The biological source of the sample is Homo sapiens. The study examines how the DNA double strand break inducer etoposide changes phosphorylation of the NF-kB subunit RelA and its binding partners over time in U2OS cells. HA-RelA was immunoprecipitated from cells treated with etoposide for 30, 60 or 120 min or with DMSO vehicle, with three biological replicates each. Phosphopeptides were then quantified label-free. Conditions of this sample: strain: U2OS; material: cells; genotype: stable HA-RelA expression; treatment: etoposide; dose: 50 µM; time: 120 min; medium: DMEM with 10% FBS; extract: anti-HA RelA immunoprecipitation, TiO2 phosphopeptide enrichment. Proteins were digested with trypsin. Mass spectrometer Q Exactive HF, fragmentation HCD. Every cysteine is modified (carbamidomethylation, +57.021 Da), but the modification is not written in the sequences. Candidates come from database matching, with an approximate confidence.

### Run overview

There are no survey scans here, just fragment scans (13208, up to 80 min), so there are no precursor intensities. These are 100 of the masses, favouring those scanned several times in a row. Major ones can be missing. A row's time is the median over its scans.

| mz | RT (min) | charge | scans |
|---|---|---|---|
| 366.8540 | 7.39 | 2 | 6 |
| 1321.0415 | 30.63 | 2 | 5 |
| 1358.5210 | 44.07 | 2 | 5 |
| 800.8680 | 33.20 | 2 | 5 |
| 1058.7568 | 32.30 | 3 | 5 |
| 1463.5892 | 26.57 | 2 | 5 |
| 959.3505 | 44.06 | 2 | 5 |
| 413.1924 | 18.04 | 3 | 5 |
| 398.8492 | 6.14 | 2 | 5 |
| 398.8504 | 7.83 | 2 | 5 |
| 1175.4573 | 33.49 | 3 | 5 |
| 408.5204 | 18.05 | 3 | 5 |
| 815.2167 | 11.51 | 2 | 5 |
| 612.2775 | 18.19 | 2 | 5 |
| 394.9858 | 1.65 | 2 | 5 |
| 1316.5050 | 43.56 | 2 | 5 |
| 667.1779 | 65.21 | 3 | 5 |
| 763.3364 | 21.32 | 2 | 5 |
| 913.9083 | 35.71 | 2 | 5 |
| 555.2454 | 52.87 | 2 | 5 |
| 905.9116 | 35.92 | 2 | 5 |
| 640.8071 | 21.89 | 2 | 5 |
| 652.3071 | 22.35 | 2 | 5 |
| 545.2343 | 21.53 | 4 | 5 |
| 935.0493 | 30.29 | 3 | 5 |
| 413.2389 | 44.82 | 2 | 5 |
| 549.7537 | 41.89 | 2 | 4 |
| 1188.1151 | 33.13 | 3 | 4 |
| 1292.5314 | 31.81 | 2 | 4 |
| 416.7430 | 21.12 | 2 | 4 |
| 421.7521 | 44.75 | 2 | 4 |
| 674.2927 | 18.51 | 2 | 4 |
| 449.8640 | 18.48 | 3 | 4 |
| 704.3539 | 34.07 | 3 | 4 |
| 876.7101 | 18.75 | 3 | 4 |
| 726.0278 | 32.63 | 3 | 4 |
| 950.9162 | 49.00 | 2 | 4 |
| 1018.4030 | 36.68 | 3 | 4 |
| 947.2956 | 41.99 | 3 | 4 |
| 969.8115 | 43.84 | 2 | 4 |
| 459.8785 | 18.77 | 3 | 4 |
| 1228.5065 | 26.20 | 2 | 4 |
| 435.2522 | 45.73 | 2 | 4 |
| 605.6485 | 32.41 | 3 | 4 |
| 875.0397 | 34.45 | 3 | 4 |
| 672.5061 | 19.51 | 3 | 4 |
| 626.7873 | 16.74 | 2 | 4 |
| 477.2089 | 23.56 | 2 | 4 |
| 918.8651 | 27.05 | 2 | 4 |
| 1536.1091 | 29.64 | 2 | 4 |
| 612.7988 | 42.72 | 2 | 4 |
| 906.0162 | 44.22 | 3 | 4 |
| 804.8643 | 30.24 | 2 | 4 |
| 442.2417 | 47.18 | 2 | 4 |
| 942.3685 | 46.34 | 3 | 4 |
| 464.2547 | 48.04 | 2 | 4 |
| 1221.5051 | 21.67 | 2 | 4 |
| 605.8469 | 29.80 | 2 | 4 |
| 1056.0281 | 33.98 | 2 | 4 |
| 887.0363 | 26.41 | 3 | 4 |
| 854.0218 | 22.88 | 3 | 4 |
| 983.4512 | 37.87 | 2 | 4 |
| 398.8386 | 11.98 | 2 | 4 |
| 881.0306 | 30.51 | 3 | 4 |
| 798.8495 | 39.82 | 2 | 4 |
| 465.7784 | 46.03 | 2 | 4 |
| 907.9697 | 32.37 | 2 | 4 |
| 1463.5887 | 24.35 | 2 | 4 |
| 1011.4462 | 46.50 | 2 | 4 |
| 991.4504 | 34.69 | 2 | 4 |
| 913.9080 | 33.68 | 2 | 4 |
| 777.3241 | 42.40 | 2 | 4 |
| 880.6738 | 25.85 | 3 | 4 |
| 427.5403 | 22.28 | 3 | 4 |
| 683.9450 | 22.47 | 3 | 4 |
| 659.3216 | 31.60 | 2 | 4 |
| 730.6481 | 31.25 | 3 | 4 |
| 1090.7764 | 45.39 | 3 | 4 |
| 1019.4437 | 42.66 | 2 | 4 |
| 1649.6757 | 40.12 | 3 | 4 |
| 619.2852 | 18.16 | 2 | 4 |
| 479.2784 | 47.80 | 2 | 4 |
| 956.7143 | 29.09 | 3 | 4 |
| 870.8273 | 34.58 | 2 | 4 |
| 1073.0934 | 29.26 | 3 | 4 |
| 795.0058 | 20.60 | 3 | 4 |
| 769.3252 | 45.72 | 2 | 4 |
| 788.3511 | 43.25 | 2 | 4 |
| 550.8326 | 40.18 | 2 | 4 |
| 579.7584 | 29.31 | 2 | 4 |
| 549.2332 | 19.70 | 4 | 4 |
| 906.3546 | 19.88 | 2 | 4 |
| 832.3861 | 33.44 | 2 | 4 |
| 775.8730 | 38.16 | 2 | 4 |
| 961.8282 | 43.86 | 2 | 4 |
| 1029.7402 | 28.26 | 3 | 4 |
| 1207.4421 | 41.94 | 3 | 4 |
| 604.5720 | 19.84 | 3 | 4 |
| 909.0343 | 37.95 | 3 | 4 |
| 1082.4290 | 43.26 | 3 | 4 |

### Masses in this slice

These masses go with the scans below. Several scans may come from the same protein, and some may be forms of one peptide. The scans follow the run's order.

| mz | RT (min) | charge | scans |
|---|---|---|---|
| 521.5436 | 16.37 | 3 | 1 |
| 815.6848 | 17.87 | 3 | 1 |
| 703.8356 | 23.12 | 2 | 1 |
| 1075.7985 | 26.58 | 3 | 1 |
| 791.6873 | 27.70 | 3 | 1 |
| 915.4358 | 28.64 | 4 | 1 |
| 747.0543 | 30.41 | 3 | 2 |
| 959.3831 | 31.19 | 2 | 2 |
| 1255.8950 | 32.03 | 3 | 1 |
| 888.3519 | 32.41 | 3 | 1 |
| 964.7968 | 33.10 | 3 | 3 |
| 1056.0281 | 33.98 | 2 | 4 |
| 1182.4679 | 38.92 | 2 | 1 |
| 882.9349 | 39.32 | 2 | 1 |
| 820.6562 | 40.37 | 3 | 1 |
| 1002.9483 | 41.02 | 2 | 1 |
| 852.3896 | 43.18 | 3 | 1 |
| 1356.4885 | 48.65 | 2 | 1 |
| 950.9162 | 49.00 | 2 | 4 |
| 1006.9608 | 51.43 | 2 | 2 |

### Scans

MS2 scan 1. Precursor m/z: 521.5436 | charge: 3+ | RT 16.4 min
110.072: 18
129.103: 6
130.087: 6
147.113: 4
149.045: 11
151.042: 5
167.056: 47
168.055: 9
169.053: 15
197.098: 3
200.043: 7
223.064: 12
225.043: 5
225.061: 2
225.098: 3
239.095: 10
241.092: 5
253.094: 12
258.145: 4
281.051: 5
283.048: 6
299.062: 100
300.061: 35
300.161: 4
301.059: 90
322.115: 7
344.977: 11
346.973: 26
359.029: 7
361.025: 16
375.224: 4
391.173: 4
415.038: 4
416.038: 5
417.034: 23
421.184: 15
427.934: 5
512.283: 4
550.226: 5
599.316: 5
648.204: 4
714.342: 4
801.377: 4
Fragment matches: 147.113 is y1; 375.224 is y3; 512.283 is y4; 599.316 is y5; 300.161 is y5^2; 714.342 is y6; 801.377 is y7; 253.094 is b2; 648.204 is b5; 129.103 is y1-H2O; 130.087 is y1-NH3; 258.145 is y2-H2O; 322.115 is b3-H3PO4; 421.184 is b4-H3PO4; 550.226 is b5-H3PO4; 225.098 is a2; 110.072 is H immonium
Proposed peptide: HDS(+79.97)VENSDSHVEK - 99%

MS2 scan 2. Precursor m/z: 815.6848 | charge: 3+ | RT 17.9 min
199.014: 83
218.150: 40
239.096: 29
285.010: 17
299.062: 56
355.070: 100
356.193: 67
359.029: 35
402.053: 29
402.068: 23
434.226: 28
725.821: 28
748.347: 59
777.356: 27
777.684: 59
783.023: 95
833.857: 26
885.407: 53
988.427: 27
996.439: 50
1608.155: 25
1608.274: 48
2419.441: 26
Fragment matches: 218.150 is y2; 434.226 is y4; 748.347 is y7; 885.407 is y8; 725.821 is y13^2; 833.857 is y15^2; 996.439 is y18^2; 356.193 is b4-H3PO4; 783.023 is prec-H3PO4^3
Proposed peptide: KSAS(+79.97)PEVSEGHENQHGQESEAK - 60% / KS(+79.97)ASPEVSEGHENQHGQESEAK - 30%

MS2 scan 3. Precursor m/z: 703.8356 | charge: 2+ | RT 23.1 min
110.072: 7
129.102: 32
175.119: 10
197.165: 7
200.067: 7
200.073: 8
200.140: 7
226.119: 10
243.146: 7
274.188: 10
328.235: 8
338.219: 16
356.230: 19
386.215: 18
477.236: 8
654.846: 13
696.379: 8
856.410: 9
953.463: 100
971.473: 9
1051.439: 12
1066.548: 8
Fragment matches: 175.119 is y1; 386.215 is y3; 1051.439 is y9; 243.146 is b2; 356.230 is b3; 696.379 is y7-H3PO4; 856.410 is y8-H3PO4; 953.463 is y9-H3PO4; 477.236 is y9-H3PO4^2; 1066.548 is y10-H3PO4; 226.119 is b2-NH3; 338.219 is b3-H2O; 328.235 is a3; 654.846 is prec-H3PO4^2
Proposed peptide: KNIPCAAVS(+79.97)PNR - 99%

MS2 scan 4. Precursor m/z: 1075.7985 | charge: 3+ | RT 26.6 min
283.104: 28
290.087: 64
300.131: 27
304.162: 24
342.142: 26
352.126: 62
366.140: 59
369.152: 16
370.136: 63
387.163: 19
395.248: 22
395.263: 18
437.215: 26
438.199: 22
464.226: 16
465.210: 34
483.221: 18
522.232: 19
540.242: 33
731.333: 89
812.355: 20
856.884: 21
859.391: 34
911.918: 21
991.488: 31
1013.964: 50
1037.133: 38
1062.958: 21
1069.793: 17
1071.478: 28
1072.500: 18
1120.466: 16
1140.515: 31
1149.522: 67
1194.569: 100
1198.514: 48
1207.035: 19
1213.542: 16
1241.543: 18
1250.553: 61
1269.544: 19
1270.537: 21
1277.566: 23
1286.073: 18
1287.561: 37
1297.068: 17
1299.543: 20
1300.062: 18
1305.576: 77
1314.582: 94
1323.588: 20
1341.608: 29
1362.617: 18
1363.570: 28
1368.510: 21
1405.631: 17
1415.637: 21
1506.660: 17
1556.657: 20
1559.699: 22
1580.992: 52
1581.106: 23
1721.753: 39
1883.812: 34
Fragment matches: 304.162 is y2; 731.333 is y6; 859.391 is y7; 1062.958 is y19^2; 1120.466 is y20^2; 1198.514 is y22^2; 1299.543 is y24^2; 1363.570 is y26^2; 300.131 is b3; 387.163 is b4; 1415.637 is b15; 1287.561 is y12-H3PO4; 1368.510 is y12-NH3; 1556.657 is y15-H3PO4; 856.884 is y16-H3PO4^2; 1013.964 is y19-H3PO4^2; 1071.478 is y20-H3PO4^2; 1149.522 is y22-H3PO4^2; 1207.035 is y23-H3PO4^2; 1250.553 is y24-H3PO4^2; 1286.073 is y25-H3PO4^2; 1314.582 is y26-H3PO4^2; 283.104 is b3-NH3; 369.152 is b4-H2O; 370.136 is b4-NH3; 483.221 is b5-NH3; 540.242 is b6-NH3; 812.355 is b9-H2O; 911.918 is b19-H2O^2; 1069.793 is prec-H2O^3
Proposed peptide: QGNSLGASDGVDNTVRPGDQGSSS(+79.97)QPNSEER - 40% / QGNSLGASDGVDNTVRPGDQGSS(+79.97)SQPNSEER - 35% / QGNSLGASDGVDNTVRPGDQGS(+79.97)SSQPNSEER - 20%

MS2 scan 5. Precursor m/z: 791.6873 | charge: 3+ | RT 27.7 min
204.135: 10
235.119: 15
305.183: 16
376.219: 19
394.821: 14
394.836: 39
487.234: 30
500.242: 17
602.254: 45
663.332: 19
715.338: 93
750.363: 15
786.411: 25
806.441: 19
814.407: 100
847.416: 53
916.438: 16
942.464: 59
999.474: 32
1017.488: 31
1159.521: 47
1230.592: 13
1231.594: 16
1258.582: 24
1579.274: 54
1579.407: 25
Fragment matches: 204.135 is y2; 305.183 is y3; 376.219 is y4; 663.332 is y7; 750.363 is y8; 847.416 is y9; 602.254 is b5; 715.338 is b6; 814.407 is b7; 942.464 is b8; 1159.521 is b10; 1258.582 is b11; 916.438 is y10-H3PO4; 1017.488 is y11-H3PO4; 786.411 is a7; 1230.592 is a11; 1231.594 is a11+i
Proposed peptide: RQDSDLVQCGVTS(+79.97)PSSAEATGK - 95%

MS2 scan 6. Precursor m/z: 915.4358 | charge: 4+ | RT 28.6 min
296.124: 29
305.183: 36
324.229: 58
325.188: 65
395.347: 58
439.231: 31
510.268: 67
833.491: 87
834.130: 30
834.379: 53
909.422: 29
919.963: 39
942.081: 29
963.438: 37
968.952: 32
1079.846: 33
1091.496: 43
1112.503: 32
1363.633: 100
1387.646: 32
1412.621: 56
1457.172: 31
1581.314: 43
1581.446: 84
Fragment matches: 305.183 is y3; 963.438 is y9; 1091.496 is y10; 1387.646 is y13; 1412.621 is y25^2; 942.081 is y25^3; 834.130 is y30^4; 324.229 is b3; 833.491 is b8; 1363.633 is y25-H3PO4^2; 325.188 is int(PVQ); 439.231 is int(PVQN); 510.268 is int(PVQNA); 834.379 is y30^4+i
Proposed peptide: LPLPVQNAPSETSEEEPKRS(+79.97)PAQQESNQAEASK with an M+2 precursor - 35% / LPLPVQNAPSETS(+79.97)EEEPKRSPAQQESNQAEASK with an M+2 precursor - 15% / LPLPVQNAPSET(+79.97)SEEEPKRSPAQQESNQAEASK with an M+2 precursor - 5%

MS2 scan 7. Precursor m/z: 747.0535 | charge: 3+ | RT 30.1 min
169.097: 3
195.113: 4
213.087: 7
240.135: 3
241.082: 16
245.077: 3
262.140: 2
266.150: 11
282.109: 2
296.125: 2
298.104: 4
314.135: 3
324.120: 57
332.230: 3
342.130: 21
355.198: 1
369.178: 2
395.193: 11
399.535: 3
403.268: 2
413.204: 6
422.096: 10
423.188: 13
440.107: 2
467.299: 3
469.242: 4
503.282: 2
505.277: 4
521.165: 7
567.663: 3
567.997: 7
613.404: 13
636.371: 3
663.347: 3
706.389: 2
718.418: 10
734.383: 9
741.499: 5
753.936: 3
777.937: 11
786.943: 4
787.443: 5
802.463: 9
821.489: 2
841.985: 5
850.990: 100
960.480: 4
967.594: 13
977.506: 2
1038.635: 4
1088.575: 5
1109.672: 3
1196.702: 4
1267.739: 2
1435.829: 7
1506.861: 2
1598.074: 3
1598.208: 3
Fragment matches: 332.230 is y3; 403.268 is y4; 613.404 is y6; 741.499 is y7; 967.594 is y9; 1038.635 is y10; 1109.672 is y11; 1196.702 is y12; 1267.739 is y13; 1435.829 is y15; 718.418 is y15^2; 1506.861 is y16; 753.936 is y16^2; 802.463 is y17^2; 850.990 is y18^2; 440.107 is b3; 841.985 is y18-H2O^2; 241.082 is b2-H3PO4; 342.130 is b3-H3PO4; 422.096 is b3-H2O; 521.165 is b4-H2O; 169.097 is int(PA); 195.113 is int(PP); 240.135 is int(APA); 266.150 is int(PPA); 355.198 is int(PEK); 369.178 is int(AAPE); 467.299 is int(PLAGK); 469.242 is int(PAASAA); 505.277 is int(PPAPAA); 636.371 is int(PEKPLA)
Proposed peptide: (+42.01)-S(+79.97)ETVPPAPAASAAPEKPLAGKK - 98%

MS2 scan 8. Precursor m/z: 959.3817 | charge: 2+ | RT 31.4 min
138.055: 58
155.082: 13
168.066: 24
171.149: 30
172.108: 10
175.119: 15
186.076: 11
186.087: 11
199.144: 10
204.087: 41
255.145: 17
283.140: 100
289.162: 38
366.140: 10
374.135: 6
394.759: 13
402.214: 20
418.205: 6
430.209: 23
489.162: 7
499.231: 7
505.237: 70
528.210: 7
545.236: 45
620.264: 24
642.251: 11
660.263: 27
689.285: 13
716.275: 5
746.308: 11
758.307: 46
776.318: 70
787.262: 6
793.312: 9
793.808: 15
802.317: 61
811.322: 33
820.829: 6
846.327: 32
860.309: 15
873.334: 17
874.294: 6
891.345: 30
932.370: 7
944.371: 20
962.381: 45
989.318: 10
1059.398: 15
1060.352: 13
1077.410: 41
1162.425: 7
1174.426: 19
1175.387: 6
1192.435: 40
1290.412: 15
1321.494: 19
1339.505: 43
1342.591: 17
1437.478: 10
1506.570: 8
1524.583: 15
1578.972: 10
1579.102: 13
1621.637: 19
Fragment matches: 175.119 is y1; 289.162 is y2; 418.205 is y3; 505.237 is y4; 620.264 is y5; 787.262 is y6; 874.294 is y7; 989.318 is y8; 1060.352 is y9; 1175.387 is y10; 1290.412 is y11; 1437.478 is y12; 860.309 is y15^2; 199.144 is b2; 689.285 is y6-H3PO4; 776.318 is y7-H3PO4; 891.345 is y8-H3PO4; 962.381 is y9-H3PO4; 1077.410 is y10-H3PO4; 1192.435 is y11-H3PO4; 1339.505 is y12-H3PO4; 1524.583 is y14-H3PO4; 1621.637 is y15-H3PO4; 811.322 is y15-H3PO4^2; 171.149 is a2; 155.082 is int(PG); 186.087 is int(GQ); 283.140 is int(PGQ); 430.209 is int(PGQF); 545.236 is int(PGQFD); 660.263 is int(PGQFDD)
Proposed peptide: VVPGQFDDADSS(+79.97)DSENR - 98%

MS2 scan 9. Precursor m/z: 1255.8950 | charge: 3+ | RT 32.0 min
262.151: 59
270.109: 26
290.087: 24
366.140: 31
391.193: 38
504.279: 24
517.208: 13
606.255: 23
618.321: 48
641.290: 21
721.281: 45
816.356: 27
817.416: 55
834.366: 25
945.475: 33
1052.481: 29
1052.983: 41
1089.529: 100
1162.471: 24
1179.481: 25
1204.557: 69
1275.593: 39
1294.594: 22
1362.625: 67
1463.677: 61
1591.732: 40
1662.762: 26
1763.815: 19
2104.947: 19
Fragment matches: 262.151 is y2; 391.193 is y3; 504.279 is y4; 618.321 is y5; 817.416 is y7; 945.475 is y8; 1089.529 is y10; 1204.557 is y11; 1275.593 is y12; 1362.625 is y13; 1463.677 is y14; 1591.732 is y15; 1662.762 is y16; 1763.815 is y17; 1052.481 is y21^2; 606.255 is b6; 721.281 is b7; 834.366 is b8; 1179.481 is b11; 517.208 is b5-H2O; 816.356 is b8-H2O; 270.109 is int(DPG); 1052.983 is y21^2+i
Proposed peptide: M(+15.99)ATSQADIETDPGISEPDGATAQTSADGSQAQNLESR - 99%

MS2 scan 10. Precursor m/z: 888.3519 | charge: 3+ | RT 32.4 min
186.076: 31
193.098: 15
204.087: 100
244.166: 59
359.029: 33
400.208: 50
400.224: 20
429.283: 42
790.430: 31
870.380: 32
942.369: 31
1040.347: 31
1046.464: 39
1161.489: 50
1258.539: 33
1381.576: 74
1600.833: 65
Fragment matches: 244.166 is y2; 429.283 is y4; 1046.464 is y9; 1161.489 is y10; 1381.576 is y12; 1040.347 is b9; 942.369 is b9-H3PO4
Proposed peptide: LGEEDS(+79.97)DVDIEGYDDEEEDGKPK - 90%

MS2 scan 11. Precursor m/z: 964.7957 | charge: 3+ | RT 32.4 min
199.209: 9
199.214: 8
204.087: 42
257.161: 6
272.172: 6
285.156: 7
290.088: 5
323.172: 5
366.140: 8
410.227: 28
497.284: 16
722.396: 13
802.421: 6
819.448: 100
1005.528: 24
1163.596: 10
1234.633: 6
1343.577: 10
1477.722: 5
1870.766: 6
Fragment matches: 272.172 is y2; 497.284 is y4; 722.396 is y6; 819.448 is y7; 410.227 is y7^2; 1005.528 is y8; 1163.596 is y10; 1234.633 is y11; 1477.722 is y14; 285.156 is b4; 802.421 is y7-NH3; 257.161 is a4; 323.172 is int(PPQ)
Proposed peptide: GGGLVTASGGGSTNNNAGGEASAWPPQPQPR - 90%

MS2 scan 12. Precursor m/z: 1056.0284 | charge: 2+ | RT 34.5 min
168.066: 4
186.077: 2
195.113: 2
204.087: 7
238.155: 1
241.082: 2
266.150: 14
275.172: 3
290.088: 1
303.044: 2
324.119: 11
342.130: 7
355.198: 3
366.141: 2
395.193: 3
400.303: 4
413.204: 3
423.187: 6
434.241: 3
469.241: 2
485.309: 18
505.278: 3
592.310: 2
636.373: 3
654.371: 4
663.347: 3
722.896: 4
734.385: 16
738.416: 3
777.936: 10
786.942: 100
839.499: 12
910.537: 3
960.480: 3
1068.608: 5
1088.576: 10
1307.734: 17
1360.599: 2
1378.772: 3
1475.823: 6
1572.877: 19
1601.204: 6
Relative to scan 7, this peptide measures about 128.10 Da lighter. Shifted by that mass: that scan's y4 to 275.172 (y3 here), y6 to 485.309 (y5 here), y9 to 839.499 (y8 here), y10 to 910.537 (y9 here), y12 to 1068.608 (y11 here).
Fragment matches: 275.172 is y3; 485.309 is y5; 839.499 is y8; 910.537 is y9; 1068.608 is y11; 1307.734 is y14; 654.371 is y14^2; 1378.772 is y15; 1475.823 is y16; 738.416 is y16^2; 1572.877 is y17; 786.942 is y17^2; 777.936 is y17-H2O^2; 241.082 is b2-H3PO4; 342.130 is b3-H3PO4; 195.113 is int(PP); 266.150 is int(PPA); 355.198 is int(PEK); 434.241 is int(PPAPA); 469.241 is int(PAASAA); 505.278 is int(PPAPAA); 636.373 is int(PEKPLA)
Proposed peptide: (+42.01)-S(+79.97)ETVPPAPAASAAPEKPLAGK - 85% / (+42.01)-SET(+79.97)VPPAPAASAAPEKPLAGK - 10%

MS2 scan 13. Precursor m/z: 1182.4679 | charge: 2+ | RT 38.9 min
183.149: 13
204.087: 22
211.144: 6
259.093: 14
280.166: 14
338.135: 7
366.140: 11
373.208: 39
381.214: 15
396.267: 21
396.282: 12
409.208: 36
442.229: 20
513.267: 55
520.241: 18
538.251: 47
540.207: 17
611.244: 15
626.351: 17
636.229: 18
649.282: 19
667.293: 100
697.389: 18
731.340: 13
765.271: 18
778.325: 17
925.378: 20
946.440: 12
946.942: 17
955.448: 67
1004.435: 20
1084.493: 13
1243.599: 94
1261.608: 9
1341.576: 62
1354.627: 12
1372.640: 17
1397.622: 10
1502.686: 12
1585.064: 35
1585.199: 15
Fragment matches: 373.208 is y3; 540.207 is y4; 611.244 is y5; 1084.493 is y10; 1341.576 is y12; 259.093 is b2; 636.229 is b5; 765.271 is b6; 442.229 is y4-H3PO4; 513.267 is y5-H3PO4; 626.351 is y6-H3PO4; 697.389 is y7-H3PO4; 1243.599 is y12-H3PO4; 1372.640 is y13-H3PO4; 1004.435 is y18-H3PO4^2; 338.135 is b3-H2O; 538.251 is b5-H3PO4; 667.293 is b6-H3PO4; 925.378 is b8-H3PO4; 183.149 is int(PL-CO); 211.144 is int(PL)
Proposed peptide: EEPLS(+79.97)EEEPCTSTAIAS(+79.97)PEK - 99%

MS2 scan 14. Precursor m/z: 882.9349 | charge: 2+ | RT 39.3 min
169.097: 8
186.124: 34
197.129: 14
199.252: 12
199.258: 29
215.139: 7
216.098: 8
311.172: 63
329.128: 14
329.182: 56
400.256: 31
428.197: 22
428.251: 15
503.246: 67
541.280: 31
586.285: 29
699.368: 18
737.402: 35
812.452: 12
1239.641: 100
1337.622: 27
Fragment matches: 503.246 is y5; 1337.622 is y12; 215.139 is b2; 329.182 is b3; 428.251 is b4; 586.285 is y6-H3PO4; 699.368 is y7-H3PO4; 812.452 is y8-H3PO4; 1239.641 is y12-H3PO4; 197.129 is b2-H2O; 311.172 is b3-H2O; 400.256 is a4; 169.097 is int(PA); 216.098 is int(TN); 329.128 is int(PAC); 428.197 is int(VPAC); 541.280 is int(PACVL)
Proposed peptide: LTNVPACVLIT(+79.97)PGDSK - 90%

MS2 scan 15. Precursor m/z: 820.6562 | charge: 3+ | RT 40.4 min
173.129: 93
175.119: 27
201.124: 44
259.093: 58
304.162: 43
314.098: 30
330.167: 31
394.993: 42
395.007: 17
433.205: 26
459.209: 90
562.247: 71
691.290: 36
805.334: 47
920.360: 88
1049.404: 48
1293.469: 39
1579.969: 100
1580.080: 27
Fragment matches: 175.119 is y1; 304.162 is y2; 433.205 is y3; 562.247 is y4; 691.290 is y5; 805.334 is y6; 920.360 is y7; 1049.404 is y8; 1293.469 is y10; 201.124 is b2; 330.167 is b3; 459.209 is b4; 173.129 is a2; 259.093 is int(EE)
Proposed peptide: SIEEILADS(+79.97)EDEEDNEEEER - 99%

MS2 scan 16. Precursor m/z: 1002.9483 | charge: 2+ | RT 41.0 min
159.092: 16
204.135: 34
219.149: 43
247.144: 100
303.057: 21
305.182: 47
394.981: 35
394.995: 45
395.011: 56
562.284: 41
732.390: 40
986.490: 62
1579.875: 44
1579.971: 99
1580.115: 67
Fragment matches: 204.135 is y2; 305.182 is y3; 562.284 is y5; 732.390 is y7; 247.144 is b2; 986.490 is y10-H3PO4; 219.149 is a2; 159.092 is W immonium
Proposed peptide: VFIWNNM(+15.99)GS(+79.97)QGIQETGK - 85%

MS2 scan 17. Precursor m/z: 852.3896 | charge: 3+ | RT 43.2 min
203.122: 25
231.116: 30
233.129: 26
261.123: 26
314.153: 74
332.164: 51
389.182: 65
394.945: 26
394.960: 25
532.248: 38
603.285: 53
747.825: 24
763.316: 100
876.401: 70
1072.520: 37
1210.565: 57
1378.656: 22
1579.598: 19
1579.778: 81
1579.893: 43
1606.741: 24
Fragment matches: 532.248 is y5; 603.285 is y6; 763.316 is y7; 876.401 is y8; 1072.520 is y10; 747.825 is y14^2; 231.116 is b2; 332.164 is b3; 314.153 is b3-H2O; 203.122 is a2; 233.129 is int(PY-CO); 261.123 is int(PY); 389.182 is int(PYQ)
Proposed peptide: VMTIPYQPMPASS(+79.97)PVICAGGQDR - 75% / VMTIPYQPMPAS(+79.97)SPVICAGGQDR - 15%

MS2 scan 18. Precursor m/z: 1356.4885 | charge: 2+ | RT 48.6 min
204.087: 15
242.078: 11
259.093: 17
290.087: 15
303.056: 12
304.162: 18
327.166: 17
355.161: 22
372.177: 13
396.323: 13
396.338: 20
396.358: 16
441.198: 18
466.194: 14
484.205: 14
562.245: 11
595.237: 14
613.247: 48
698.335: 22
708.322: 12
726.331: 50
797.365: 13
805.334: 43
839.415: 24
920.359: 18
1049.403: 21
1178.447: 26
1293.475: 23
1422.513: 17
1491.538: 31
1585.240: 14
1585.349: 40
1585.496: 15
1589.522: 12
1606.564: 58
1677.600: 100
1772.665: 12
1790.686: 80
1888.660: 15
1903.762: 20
Compared with scan 15, the neutral mass is about 252.02 Da heavier. The peaks in common include scan 15's y2, y4, y6, y7, y8 and y10.
Fragment matches: 304.162 is y2; 562.245 is y4; 805.334 is y6; 920.359 is y7; 1049.403 is y8; 1178.447 is y9; 1293.475 is y10; 1422.513 is y11; 1589.522 is y12; 1888.660 is y15; 1491.538 is y12-H3PO4; 1606.564 is y13-H3PO4; 1677.600 is y14-H3PO4; 1790.686 is y15-H3PO4; 1903.762 is y16-H3PO4; 242.078 is b3-H3PO4; 355.161 is b4-H3PO4; 484.205 is b5-H3PO4; 613.247 is b6-H3PO4; 726.331 is b7-H3PO4; 839.415 is b8-H3PO4; 259.093 is int(EE); 372.177 is int(IEE)
Proposed peptide: GDS(+79.97)IEEILADS(+79.97)EDEEDNEEEER - 99%

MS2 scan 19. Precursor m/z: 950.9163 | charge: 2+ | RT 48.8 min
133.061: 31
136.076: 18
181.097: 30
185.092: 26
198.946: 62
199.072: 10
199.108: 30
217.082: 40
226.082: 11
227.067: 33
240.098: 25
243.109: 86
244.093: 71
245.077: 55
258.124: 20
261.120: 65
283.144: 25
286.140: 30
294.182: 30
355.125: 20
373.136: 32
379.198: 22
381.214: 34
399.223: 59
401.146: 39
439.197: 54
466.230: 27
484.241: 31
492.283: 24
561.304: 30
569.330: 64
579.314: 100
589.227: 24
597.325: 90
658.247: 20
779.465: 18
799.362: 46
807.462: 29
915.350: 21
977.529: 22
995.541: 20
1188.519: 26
Fragment matches: 133.061 is y1; 261.120 is y2; 185.092 is b2; 286.140 is b3; 484.241 is b5; 597.325 is b6; 807.462 is b8; 995.541 is b10; 243.109 is y2-H2O; 244.093 is y2-NH3; 373.136 is y3-NH3; 466.230 is b5-H2O; 579.314 is b6-H2O; 977.529 is b10-H2O; 569.330 is a6; 779.465 is a8; 399.223 is int(PLST)
Proposed peptide: SPTPTLPLSTSS(+79.97)FDEQN - 60% / SPTPTLPLSTS(+79.97)SFDEQN - 35%

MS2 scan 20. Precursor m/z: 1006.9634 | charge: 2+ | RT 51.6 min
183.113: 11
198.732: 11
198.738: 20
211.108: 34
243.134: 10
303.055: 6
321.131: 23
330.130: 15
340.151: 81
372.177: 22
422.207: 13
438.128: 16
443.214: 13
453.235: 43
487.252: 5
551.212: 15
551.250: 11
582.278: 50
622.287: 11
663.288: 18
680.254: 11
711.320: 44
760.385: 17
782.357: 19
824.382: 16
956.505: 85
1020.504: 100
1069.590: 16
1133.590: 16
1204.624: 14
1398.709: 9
Fragment matches: 422.207 is y4; 551.250 is y5; 622.287 is y6; 824.382 is y8; 1020.504 is y10; 1133.590 is y11; 1204.624 is y12; 438.128 is b3; 551.212 is b4; 680.254 is b5; 487.252 is y5-CH4SO; 760.385 is y8-CH4SO; 956.505 is y10-CH4SO; 1069.590 is y11-CH4SO; 1398.709 is y14-CH4SO; 211.108 is b2-H3PO4; 340.151 is b3-H3PO4; 453.235 is b4-H3PO4; 582.278 is b5-H3PO4; 711.320 is b6-H3PO4; 782.357 is b7-H3PO4; 243.134 is int(EL); 330.130 is int(EEA); 372.177 is int(ELE); 443.214 is int(LEEA)
Proposed peptide: (+42.01)-S(+79.97)VELEEALPVTTAEGM(+15.99)AK - 99%

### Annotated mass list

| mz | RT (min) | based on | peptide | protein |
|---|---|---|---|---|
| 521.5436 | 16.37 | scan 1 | HDS(+79.97)VENSDSHVEK | USP42 |
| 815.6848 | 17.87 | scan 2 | KSAS(+79.97)PEVSEGHENQHGQESEAK (site uncertain) | RNASEH1 |
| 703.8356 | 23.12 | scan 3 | KNIPCAAVS(+79.97)PNR | KLF10 |
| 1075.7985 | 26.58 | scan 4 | QGNSLGASDGVDNTVRPGDQGSSS(+79.97)QPNSEER (site uncertain) | HJURP |
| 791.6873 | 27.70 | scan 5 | RQDSDLVQCGVTS(+79.97)PSSAEATGK | CBX8 |
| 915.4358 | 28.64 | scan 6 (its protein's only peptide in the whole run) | LPLPVQNAPSETSEEEPKRS(+79.97)PAQQESNQAEASK with an M+2 precursor (only a guess) | FOXM1, if the peptide is right (rests on one peptide) |
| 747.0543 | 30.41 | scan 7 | (+42.01)-S(+79.97)ETVPPAPAASAAPEKPLAGKK | H1-1 |
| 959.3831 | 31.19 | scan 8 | VVPGQFDDADSS(+79.97)DSENR | RIOK1 |
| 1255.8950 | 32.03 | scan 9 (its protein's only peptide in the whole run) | M(+15.99)ATSQADIETDPGISEPDGATAQTSADGSQAQNLESR | MAGED1 (rests on one peptide) |
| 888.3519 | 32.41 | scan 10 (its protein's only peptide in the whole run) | LGEEDS(+79.97)DVDIEGYDDEEEDGKPK | TAF1 (rests on one peptide) |
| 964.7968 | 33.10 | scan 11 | GGGLVTASGGGSTNNNAGGEASAWPPQPQPR | ZBTB10 |
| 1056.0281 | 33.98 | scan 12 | (+42.01)-S(+79.97)ETVPPAPAASAAPEKPLAGK (site uncertain) | H1-1 |
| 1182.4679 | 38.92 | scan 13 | EEPLS(+79.97)EEEPCTSTAIAS(+79.97)PEK | NOP58 |
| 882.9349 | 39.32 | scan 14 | LTNVPACVLIT(+79.97)PGDSK | PRR11 |
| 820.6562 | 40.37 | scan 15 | SIEEILADS(+79.97)EDEEDNEEEER | RRP12 |
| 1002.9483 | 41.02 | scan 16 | VFIWNNM(+15.99)GS(+79.97)QGIQETGK | ZBTB10 |
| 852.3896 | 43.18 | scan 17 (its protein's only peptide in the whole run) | VMTIPYQPMPASS(+79.97)PVICAGGQDR (site uncertain) | PCBP1 (rests on one peptide) |
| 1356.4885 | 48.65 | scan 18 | GDS(+79.97)IEEILADS(+79.97)EDEEDNEEEER | RRP12 |
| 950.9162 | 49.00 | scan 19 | SPTPTLPLSTSS(+79.97)FDEQN (site uncertain) | PRR11 |
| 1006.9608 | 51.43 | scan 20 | (+42.01)-S(+79.97)VELEEALPVTTAEGM(+15.99)AK | H1-10 |

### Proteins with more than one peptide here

- Scans 7 and 12: 2 peptides of Histone H1.1 (H1-1, Q02539). These scans cover residues 2-23 of its 215 residues.
- Scans 11 and 16: 2 peptides of Zinc finger and BTB domain-containing protein 10 (ZBTB10, Q96DT7). These scans cover residues 15-45 and 557-573 of its 871 residues.
- Scans 14 and 19: 2 peptides of Proline-rich protein 11 (PRR11, Q96HE9). These scans cover residues 155-170 and 344-360 of its 360 residues.
- Scans 15 and 18: 2 peptides of RRP12-like protein (RRP12, Q5JTH9). These scans cover residues 1070-1091 of its 1297 residues.